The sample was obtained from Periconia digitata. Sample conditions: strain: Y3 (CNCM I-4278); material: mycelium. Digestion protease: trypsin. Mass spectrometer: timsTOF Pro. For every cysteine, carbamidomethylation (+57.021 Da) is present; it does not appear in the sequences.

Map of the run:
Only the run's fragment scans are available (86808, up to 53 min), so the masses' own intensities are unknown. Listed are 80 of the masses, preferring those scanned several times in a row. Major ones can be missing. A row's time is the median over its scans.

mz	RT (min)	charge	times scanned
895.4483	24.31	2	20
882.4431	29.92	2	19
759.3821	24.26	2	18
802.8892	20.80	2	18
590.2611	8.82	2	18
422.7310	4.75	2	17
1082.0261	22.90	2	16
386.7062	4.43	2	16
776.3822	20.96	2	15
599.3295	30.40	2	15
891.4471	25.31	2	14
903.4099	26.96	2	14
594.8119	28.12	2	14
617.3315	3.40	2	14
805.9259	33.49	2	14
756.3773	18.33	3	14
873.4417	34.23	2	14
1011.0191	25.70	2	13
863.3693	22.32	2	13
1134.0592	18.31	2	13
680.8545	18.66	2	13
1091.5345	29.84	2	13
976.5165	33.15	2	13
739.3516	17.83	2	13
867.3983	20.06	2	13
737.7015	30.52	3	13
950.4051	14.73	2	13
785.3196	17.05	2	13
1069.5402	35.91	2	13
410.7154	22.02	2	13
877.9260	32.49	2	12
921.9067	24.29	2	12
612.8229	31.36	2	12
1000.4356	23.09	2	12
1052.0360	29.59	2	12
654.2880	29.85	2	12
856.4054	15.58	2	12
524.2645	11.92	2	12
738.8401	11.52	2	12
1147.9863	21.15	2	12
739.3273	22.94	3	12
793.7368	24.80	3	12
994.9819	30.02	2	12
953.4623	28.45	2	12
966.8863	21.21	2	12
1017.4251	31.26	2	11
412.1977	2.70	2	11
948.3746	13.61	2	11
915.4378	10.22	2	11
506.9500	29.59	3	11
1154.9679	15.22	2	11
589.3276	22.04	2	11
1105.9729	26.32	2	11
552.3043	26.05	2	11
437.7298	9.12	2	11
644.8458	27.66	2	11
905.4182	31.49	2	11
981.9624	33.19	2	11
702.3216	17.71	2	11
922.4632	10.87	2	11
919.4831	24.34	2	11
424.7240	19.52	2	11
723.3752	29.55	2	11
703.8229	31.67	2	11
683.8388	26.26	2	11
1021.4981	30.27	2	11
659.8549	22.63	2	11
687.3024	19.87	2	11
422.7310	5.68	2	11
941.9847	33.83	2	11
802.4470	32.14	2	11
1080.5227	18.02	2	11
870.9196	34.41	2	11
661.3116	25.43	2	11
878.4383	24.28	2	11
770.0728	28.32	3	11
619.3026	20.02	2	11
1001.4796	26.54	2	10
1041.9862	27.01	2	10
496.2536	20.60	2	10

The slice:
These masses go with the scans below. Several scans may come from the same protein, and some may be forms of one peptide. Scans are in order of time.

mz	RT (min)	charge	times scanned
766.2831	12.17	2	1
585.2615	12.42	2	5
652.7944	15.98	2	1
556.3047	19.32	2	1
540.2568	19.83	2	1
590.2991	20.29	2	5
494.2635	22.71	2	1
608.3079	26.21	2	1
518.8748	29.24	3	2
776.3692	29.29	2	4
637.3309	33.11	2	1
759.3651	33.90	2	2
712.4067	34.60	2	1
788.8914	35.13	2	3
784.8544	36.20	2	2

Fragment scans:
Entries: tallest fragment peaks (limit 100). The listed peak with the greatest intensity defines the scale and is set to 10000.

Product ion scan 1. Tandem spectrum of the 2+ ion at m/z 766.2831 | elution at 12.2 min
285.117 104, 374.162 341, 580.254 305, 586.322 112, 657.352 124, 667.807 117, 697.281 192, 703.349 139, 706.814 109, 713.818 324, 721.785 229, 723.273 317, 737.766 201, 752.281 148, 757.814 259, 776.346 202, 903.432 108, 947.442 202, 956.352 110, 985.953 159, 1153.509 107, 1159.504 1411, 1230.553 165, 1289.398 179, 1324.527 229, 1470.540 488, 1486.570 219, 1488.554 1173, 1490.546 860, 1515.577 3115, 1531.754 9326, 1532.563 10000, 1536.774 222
Peak identities: none made
Peptide candidates: unidentified

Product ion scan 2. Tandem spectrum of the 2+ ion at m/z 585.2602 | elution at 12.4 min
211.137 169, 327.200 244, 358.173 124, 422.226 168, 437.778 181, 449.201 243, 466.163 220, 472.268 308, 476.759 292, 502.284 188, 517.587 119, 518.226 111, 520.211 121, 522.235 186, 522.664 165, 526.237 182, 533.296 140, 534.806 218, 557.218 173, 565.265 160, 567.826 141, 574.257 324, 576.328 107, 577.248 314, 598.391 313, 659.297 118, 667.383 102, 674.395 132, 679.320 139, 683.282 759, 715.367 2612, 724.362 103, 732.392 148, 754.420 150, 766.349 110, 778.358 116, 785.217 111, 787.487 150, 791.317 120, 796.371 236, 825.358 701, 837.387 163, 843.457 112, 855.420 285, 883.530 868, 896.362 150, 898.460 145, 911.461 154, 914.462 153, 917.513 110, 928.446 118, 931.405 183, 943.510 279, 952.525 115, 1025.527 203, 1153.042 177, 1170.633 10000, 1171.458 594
Peak identities: none made
Peptide candidates: no peptide assigned

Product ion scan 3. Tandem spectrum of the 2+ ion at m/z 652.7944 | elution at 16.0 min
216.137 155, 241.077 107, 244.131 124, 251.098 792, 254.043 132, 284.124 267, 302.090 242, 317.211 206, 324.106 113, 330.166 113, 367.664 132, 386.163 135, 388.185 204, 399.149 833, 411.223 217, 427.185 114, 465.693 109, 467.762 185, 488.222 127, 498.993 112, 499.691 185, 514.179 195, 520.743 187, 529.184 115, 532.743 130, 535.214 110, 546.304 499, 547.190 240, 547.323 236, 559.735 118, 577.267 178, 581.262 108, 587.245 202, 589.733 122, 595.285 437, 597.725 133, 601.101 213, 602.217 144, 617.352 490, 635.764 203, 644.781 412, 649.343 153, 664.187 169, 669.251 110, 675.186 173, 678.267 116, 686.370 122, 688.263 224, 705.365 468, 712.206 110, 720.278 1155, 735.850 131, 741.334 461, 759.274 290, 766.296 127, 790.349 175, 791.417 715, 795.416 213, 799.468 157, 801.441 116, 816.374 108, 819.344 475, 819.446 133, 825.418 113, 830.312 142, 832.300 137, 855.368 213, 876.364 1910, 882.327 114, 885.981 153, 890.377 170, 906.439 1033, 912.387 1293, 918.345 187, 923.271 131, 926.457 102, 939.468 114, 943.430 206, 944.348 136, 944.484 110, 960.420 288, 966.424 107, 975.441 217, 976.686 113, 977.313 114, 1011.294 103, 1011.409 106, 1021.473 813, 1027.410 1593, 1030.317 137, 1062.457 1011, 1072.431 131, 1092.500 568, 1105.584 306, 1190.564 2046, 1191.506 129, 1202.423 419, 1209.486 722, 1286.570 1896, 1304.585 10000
Peak identities: 284.12 is b3 | 317.21 is y3 | 399.15 is b4 | 514.18 is b5 | 595.29 is y13^2 | 617.35 is y7 | 686.37 is y8-H2O | 759.27 is b8 | 791.42 is y9 | 830.31 is b9 | 906.44 is y10 | 1021.47 is y11 | 1092.50 is y12 | 1304.59 is parent
Peptide candidates:
- DPADDSSAASALGK (0.90)

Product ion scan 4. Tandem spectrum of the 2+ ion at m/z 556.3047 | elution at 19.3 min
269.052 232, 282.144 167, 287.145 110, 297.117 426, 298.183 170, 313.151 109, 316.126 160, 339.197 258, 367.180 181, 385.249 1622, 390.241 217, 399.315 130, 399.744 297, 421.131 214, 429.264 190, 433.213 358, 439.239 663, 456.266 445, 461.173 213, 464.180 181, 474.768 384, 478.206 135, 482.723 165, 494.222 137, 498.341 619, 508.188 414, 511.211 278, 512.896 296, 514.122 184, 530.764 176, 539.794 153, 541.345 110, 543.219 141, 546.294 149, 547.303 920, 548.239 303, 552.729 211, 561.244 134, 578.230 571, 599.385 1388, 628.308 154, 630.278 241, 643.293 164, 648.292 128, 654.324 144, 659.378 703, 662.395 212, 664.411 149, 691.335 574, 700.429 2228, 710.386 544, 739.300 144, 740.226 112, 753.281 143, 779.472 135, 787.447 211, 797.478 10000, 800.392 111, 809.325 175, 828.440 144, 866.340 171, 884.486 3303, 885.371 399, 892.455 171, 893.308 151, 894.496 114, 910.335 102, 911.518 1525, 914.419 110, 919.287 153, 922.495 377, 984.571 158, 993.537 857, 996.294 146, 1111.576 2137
Peak identities: 297.12 is b3-H2O | 385.25 is y3 | 390.24 is y7-H2O^2 | 456.27 is y8^2 | 498.34 is y4 | 547.30 is parent-H2O^2 | 599.39 is y5 | 700.43 is y6 | 779.47 is y7-H2O | 797.48 is y7 | 894.50 is y8-NH3 | 911.52 is y8
Peptide candidates:
- EANPTTIPIR (0.99)

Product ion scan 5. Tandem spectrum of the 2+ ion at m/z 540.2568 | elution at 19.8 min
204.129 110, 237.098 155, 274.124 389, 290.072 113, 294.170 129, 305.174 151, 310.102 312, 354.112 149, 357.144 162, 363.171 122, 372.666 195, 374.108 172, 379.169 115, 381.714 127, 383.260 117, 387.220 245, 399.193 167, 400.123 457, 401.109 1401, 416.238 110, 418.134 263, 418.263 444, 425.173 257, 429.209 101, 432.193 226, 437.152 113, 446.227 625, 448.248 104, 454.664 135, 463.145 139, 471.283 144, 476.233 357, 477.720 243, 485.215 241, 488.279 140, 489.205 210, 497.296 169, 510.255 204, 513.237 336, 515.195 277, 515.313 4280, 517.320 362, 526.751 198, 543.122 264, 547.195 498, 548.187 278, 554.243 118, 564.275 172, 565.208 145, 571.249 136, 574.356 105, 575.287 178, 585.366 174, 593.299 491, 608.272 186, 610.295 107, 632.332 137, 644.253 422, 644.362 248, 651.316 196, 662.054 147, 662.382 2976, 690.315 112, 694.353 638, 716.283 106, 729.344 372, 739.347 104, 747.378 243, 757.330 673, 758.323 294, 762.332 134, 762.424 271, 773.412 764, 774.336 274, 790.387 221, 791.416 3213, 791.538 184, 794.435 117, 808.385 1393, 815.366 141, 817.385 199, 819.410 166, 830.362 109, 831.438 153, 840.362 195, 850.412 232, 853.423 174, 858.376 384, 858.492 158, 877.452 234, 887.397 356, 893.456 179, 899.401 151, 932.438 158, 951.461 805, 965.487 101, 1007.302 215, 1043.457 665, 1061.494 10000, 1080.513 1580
Peak identities: 204.13 is y2 | 305.17 is y3 | 387.22 is y7-H2O^2 | 400.12 is b3-H2O | 401.11 is b3-NH3 | 418.13 is b3 | 418.26 is y4 | 476.23 is y8^2 | 497.30 is y5-H2O | 515.31 is y5 | 547.20 is b4-H2O | 548.19 is b4-NH3 | 565.21 is b4 | 644.25 is b5-H2O | 644.36 is y6-H2O | 662.38 is y6 | 757.33 is b6-H2O | 758.32 is b6-NH3 | 773.41 is y7-H2O | 791.42 is y7 | 858.38 is b7-H2O | 951.46 is y8
Peptide candidates:
- QCEFPLTGK (0.99)

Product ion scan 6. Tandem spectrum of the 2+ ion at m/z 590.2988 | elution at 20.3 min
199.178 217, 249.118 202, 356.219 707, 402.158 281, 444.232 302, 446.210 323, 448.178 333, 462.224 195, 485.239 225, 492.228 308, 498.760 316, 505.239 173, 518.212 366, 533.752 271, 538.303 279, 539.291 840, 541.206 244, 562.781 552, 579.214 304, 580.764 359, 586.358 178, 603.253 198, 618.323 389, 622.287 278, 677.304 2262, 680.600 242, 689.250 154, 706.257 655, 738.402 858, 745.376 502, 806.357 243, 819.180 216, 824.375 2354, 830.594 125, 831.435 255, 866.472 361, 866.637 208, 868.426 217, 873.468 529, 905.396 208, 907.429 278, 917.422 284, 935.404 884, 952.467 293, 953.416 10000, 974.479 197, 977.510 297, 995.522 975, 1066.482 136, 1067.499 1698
Peak identities: 199.18 is a2 | 356.22 is b3 | 448.18 is int(FGQD) | 492.23 is y4 | 533.75 is y9^2 | 603.25 is y5-NH3 | 677.30 is y6 | 806.36 is y7-H2O | 824.38 is y7 | 935.40 is y8-H2O | 953.42 is y8
Peptide candidates:
- IIEFGQDETK (0.99)

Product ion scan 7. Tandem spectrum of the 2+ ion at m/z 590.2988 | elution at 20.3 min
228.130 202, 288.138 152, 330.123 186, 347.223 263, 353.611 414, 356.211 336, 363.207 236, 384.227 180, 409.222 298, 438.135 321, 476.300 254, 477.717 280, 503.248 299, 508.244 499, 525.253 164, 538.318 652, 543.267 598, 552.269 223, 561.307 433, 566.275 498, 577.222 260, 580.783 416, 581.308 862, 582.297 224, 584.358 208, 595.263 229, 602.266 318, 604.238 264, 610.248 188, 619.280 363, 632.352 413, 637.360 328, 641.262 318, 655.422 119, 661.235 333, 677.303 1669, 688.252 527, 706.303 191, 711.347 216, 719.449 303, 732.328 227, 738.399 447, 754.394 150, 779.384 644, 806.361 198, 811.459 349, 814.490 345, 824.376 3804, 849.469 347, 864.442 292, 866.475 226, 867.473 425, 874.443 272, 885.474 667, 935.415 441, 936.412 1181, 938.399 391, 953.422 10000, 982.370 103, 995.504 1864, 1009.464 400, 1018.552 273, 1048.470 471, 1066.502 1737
The same precursor as scan 6 and at about the same time. Recurring here: scan 6's b3, y6, y7 and y8.
Peak identities: 356.21 is b3 | 525.25 is y9-NH3^2 | 602.27 is y5-H2O | 677.30 is y6 | 806.36 is y7-H2O | 824.38 is y7 | 935.42 is y8-H2O | 936.41 is y8-NH3 | 953.42 is y8 | 1066.50 is y9
Peptide candidates:
- IIEFGQDETK (0.90)

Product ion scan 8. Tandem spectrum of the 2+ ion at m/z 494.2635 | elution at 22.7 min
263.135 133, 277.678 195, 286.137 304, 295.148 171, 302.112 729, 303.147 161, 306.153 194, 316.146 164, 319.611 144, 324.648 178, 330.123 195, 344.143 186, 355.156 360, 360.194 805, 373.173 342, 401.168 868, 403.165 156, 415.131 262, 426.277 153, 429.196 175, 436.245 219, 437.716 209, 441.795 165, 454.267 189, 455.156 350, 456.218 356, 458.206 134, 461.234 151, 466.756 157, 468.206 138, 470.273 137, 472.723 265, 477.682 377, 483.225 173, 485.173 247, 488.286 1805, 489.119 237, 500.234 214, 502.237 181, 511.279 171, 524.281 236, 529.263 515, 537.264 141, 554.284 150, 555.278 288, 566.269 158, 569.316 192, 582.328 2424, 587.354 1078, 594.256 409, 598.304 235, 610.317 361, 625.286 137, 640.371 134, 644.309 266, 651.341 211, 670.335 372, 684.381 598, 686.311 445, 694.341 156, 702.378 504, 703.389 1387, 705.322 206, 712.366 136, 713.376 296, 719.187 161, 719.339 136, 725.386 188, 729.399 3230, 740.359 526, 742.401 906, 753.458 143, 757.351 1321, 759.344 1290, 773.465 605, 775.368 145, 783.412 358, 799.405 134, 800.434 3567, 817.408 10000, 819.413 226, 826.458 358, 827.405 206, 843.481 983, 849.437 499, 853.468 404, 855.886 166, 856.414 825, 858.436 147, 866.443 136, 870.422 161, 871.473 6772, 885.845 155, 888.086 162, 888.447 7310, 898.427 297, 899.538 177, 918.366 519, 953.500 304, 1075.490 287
Peak identities: 286.14 is b3 | 306.15 is b6-NH3^2 | 360.19 is y3 | 373.17 is a4 | 401.17 is b4 | 488.29 is y4 | 500.23 is b5 | 587.35 is y5 | 610.32 is b6-H2O | 684.38 is y6-H2O | 702.38 is y6 | 725.39 is b7 | 799.41 is y7-H2O | 817.41 is y7 | 856.41 is b8 | 870.42 is y8-H2O | 888.45 is y8
Peptide candidates:
- VADDVKPML (0.99)

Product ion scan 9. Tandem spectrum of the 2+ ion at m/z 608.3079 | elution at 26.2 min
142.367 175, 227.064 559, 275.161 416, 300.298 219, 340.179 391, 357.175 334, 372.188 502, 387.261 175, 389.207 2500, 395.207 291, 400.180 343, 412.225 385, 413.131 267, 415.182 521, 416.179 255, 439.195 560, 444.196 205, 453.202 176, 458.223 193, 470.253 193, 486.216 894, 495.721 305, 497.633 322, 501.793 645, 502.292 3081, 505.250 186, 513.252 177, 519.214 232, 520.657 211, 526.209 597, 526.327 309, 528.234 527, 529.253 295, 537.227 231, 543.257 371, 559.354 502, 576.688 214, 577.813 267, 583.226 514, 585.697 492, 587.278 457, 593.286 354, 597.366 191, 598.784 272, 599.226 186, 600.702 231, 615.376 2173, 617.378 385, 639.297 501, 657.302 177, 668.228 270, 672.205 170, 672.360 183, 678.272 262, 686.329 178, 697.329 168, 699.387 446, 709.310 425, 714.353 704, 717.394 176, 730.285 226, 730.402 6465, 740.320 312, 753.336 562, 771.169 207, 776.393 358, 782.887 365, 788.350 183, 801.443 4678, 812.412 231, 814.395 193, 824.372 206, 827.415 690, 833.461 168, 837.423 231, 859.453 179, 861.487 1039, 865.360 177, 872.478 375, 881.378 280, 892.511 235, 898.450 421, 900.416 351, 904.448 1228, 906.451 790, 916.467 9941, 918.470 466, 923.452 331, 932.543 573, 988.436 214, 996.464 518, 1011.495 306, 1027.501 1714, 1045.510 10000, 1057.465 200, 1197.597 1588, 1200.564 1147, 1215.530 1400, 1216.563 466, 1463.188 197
Peak identities: 372.19 is y4-NH3 | 389.21 is y4 | 415.18 is b4 | 458.22 is a5 | 486.22 is b5 | 502.29 is y5 | 583.23 is b6-H2O | 615.38 is y6 | 730.40 is y7 | 801.44 is y8 | 827.42 is b8 | 898.45 is y9-H2O | 916.47 is y9 | 923.45 is b9-H2O | 1027.50 is y10-H2O | 1045.51 is y10
Peptide candidates:
- GLEDADLINAGK (0.99)

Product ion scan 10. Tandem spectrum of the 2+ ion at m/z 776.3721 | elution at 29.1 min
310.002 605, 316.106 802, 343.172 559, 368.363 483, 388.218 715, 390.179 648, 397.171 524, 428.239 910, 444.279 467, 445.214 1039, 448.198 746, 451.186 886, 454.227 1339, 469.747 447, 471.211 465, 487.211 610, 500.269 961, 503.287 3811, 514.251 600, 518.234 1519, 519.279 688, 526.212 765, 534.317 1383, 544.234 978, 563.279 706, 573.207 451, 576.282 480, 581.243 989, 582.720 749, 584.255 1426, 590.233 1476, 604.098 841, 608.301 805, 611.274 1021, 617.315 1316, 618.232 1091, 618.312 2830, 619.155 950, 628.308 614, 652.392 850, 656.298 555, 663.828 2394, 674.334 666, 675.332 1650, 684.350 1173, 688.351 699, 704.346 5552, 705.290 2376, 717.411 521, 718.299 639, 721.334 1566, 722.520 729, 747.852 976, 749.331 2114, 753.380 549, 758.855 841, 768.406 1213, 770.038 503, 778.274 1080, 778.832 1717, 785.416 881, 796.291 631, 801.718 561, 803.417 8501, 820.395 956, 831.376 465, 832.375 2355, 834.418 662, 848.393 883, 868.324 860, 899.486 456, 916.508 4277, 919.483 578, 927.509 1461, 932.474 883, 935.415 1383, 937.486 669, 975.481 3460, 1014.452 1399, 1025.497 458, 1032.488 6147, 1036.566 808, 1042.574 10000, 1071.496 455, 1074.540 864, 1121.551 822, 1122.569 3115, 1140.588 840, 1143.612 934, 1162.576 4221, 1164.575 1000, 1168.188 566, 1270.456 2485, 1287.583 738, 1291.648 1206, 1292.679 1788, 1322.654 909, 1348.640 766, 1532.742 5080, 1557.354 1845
Peak identities: 388.22 is y4-H2O | 390.18 is b5 | 503.29 is y5 | 608.30 is y12-H2O^2 | 617.32 is y6 | 618.23 is b7-H2O | 674.33 is y14^2 | 704.35 is y7 | 721.33 is a8 | 747.85 is y15^2 | 749.33 is b8 | 785.42 is y8-H2O | 803.42 is y8 | 820.40 is a9 | 848.39 is b9 | 899.49 is y9-NH3 | 916.51 is y9 | 935.42 is b10 | 1162.58 is y11 | 1287.58 is b14-NH3
Peptide candidates:
- GFGGAMDLVSNPSATK (0.99)

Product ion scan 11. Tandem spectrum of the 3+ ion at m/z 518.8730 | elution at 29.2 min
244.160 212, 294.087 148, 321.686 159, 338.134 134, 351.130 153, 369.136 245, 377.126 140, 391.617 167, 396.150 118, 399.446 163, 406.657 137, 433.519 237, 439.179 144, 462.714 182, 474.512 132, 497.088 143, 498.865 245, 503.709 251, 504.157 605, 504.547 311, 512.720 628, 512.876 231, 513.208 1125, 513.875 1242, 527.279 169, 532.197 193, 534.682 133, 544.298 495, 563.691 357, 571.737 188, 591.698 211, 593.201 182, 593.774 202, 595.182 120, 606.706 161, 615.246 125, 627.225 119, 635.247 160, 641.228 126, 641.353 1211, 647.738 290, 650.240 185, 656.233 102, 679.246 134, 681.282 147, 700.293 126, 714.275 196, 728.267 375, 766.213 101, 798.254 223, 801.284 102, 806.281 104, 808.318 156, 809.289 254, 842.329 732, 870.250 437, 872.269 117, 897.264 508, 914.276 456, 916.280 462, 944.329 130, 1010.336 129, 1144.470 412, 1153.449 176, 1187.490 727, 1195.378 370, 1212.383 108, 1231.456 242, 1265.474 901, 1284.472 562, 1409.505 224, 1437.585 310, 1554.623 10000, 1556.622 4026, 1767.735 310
Peak identities: none made
Peptide candidates: unknown

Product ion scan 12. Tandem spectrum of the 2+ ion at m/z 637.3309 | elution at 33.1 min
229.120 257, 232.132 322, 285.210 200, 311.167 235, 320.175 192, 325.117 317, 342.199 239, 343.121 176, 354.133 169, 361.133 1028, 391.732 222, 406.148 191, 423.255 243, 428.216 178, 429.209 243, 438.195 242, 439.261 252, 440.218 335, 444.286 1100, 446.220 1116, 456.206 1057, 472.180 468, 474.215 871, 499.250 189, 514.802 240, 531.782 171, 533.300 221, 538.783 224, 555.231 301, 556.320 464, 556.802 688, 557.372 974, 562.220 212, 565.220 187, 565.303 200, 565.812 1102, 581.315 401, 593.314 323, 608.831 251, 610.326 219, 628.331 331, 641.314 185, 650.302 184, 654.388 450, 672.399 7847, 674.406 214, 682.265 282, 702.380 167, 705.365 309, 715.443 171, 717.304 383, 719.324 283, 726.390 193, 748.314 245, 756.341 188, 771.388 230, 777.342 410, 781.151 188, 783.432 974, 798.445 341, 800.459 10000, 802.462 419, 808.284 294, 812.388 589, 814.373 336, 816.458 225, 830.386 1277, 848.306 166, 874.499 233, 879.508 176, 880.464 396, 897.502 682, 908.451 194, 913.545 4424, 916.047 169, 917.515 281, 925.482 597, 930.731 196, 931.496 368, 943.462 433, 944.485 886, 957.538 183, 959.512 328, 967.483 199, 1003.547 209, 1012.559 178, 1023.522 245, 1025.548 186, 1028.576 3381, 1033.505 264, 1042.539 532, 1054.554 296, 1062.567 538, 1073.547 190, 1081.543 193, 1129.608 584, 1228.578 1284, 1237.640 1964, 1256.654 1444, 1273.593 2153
Peak identities: 342.20 is int(DLL) | 343.12 is b4-H2O | 361.13 is b4 | 391.73 is y7-H2O^2 | 444.29 is y4 | 446.22 is a5 | 456.21 is b5-H2O | 474.22 is b5 | 556.32 is y10-H2O^2 | 556.80 is y10-NH3^2 | 557.37 is y5 | 565.30 is y10^2 | 608.83 is y11^2 | 628.33 is parent-H2O^2 | 654.39 is y6-H2O | 672.40 is y6 | 717.30 is b7 | 783.43 is y7-NH3 | 800.46 is y7 | 812.39 is b8-H2O | 830.39 is b8 | 913.55 is y8 | 943.46 is b9 | 1028.58 is y9 | 1042.54 is b10 | 1081.54 is b11-H2O | 1129.61 is y10
Peptide candidates:
- GSTDLQDLLVGR (0.99)

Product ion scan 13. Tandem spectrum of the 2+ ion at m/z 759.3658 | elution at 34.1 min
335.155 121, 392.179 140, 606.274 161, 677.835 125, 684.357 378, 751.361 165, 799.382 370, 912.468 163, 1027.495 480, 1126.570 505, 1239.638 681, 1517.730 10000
Peak identities: 392.18 is b3 | 606.27 is b5 | 677.84 is y11^2 | 684.36 is y5 | 799.38 is y6 | 912.47 is y7 | 1027.50 is y8 | 1126.57 is y9 | 1239.64 is y10 | 1517.73 is parent
Peptide candidates:
- YDIVDLDHLVCR (0.99)

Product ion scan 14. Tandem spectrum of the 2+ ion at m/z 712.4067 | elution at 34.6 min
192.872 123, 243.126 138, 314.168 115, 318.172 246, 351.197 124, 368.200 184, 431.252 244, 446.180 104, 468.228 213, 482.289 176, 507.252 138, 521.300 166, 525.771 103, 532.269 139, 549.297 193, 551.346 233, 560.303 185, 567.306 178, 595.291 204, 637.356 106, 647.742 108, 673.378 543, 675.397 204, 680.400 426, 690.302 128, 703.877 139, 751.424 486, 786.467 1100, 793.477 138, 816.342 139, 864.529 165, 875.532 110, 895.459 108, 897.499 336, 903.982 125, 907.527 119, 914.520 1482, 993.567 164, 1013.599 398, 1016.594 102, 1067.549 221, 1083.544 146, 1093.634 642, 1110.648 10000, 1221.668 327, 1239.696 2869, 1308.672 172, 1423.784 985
Peak identities: 314.17 is b3 | 318.17 is y3 | 560.30 is y5 | 673.38 is y6 | 751.42 is b7 | 786.47 is y7 | 864.53 is b8 | 897.50 is y8-NH3 | 914.52 is y8 | 993.57 is b9 | 1013.60 is y9 | 1093.63 is y10-NH3 | 1110.65 is y10 | 1221.67 is y11-H2O | 1239.70 is y11
Peptide candidates:
- AIEPVQLLEINGK (0.99)

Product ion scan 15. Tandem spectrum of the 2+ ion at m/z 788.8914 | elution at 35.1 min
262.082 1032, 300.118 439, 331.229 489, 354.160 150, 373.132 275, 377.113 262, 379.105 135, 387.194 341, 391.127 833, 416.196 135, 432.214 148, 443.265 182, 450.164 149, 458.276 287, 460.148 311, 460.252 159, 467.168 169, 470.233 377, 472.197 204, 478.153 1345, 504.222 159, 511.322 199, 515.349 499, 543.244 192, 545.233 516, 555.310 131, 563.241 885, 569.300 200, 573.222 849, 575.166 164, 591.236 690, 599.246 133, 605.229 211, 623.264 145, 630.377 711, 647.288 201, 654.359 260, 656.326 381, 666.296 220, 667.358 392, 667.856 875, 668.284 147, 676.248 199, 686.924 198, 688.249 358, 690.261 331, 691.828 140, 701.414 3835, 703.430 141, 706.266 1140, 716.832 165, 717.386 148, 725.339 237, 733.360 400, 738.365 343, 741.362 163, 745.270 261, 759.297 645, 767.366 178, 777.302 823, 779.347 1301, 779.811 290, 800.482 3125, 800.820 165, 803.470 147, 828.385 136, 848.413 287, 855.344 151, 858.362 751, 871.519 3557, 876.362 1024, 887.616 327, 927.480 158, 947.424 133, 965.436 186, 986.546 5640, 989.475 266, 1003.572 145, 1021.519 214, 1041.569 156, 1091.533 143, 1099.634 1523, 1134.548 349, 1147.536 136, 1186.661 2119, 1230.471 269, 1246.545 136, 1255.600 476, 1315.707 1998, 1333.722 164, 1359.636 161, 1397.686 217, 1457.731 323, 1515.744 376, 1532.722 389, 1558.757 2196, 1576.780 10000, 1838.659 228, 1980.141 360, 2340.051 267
Peak identities: 262.08 is b2 | 331.23 is y3 | 391.13 is b3 | 450.16 is a4 | 460.15 is b4-H2O | 478.15 is b4 | 515.35 is y5 | 563.24 is a5 | 573.22 is b5-H2O | 591.24 is b5 | 630.38 is y6 | 688.25 is b6-H2O | 701.41 is y7 | 706.27 is b6 | 738.37 is y14^2 | 759.30 is b7-H2O | 777.30 is b7 | 800.48 is y8 | 858.36 is b8-H2O | 871.52 is y9 | 876.36 is b8 | 947.42 is b9 | 986.55 is y10 | 1099.63 is y11 | 1186.66 is y12 | 1246.55 is b12 | 1315.71 is y13 | 1359.64 is b13 | 1457.73 is y14-H2O | 1576.78 is parent
Peptide candidates:
- TCESLDAVADAIIAK (0.99)

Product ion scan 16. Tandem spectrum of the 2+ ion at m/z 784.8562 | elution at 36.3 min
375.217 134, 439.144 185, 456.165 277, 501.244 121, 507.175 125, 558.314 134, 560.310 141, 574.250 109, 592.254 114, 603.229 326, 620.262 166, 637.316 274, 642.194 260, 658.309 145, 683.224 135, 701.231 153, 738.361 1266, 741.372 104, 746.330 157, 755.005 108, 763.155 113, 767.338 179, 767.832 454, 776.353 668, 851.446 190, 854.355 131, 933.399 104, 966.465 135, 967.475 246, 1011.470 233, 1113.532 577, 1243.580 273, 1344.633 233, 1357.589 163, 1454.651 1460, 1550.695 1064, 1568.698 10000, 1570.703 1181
Peak identities: 375.22 is y3 | 439.14 is b4-NH3 | 456.17 is b4 | 603.23 is b5 | 637.32 is y5 | 701.23 is b6-NH3 | 738.36 is y6 | 776.35 is parent-NH3^2 | 851.45 is y7 | 966.47 is y8 | 1113.53 is y9 | 1357.59 is y11 | 1454.65 is y12 | 1568.70 is parent
Peptide candidates:
- NPDEFDITDFVEK (0.99)

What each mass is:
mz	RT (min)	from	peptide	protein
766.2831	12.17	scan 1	unlabelled	-
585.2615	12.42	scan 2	unlabelled	-
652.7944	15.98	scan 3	DPADDSSAASALGK	Succinyl-CoA:3-ketoacid-coenzyme A transferase (A0A9W4UFP7)
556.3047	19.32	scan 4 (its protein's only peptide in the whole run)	EANPTTIPIR	peptidylprolyl isomerase (A0A9W4UFV0) (rests on one peptide)
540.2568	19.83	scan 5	QCEFPLTGK	Succinyl-CoA:3-ketoacid-coenzyme A transferase (A0A9W4UFP7)
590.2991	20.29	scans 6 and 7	IIEFGQDETK	beta-galactosidase (A0A9W4UUZ4)
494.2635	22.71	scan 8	VADDVKPML	Succinyl-CoA:3-ketoacid-coenzyme A transferase (A0A9W4UFP7)
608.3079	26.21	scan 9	GLEDADLINAGK	Succinyl-CoA:3-ketoacid-coenzyme A transferase (A0A9W4UFP7)
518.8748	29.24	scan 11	unlabelled	-
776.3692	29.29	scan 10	GFGGAMDLVSNPSATK	Succinyl-CoA:3-ketoacid-coenzyme A transferase (A0A9W4UFP7)
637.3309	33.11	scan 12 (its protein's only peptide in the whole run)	GSTDLQDLLVGR	Uncharacterized protein (A0A9W4U887) (rests on one peptide)
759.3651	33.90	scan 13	YDIVDLDHLVCR	beta-galactosidase (A0A9W4UUZ4)
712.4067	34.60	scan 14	AIEPVQLLEINGK	beta-galactosidase (A0A9W4UUZ4)
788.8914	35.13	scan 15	TCESLDAVADAIIAK	Zn(2)-C6 fungal-type domain-containing protein (A0A9W4UD29)
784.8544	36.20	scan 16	NPDEFDITDFVEK	beta-galactosidase (A0A9W4UUZ4)

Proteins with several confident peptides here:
- Scans 3, 5, 8, 9 and 10: 5 peptides of Succinyl-CoA:3-ketoacid-coenzyme A transferase (PDIGIT_LOCUS8177, A0A9W4UFP7). These scans cover residues 365-378, 440-451, 504-519, 538-546 and 591-599 of its 599 residues.
- Scans 6, 7, 13, 14 and 16: 4 peptides of beta-galactosidase (PDIGIT_LOCUS15155, A0A9W4UUZ4). These scans cover residues 170-182, 522-531, 626-638 and 646-657 of its 1038 residues.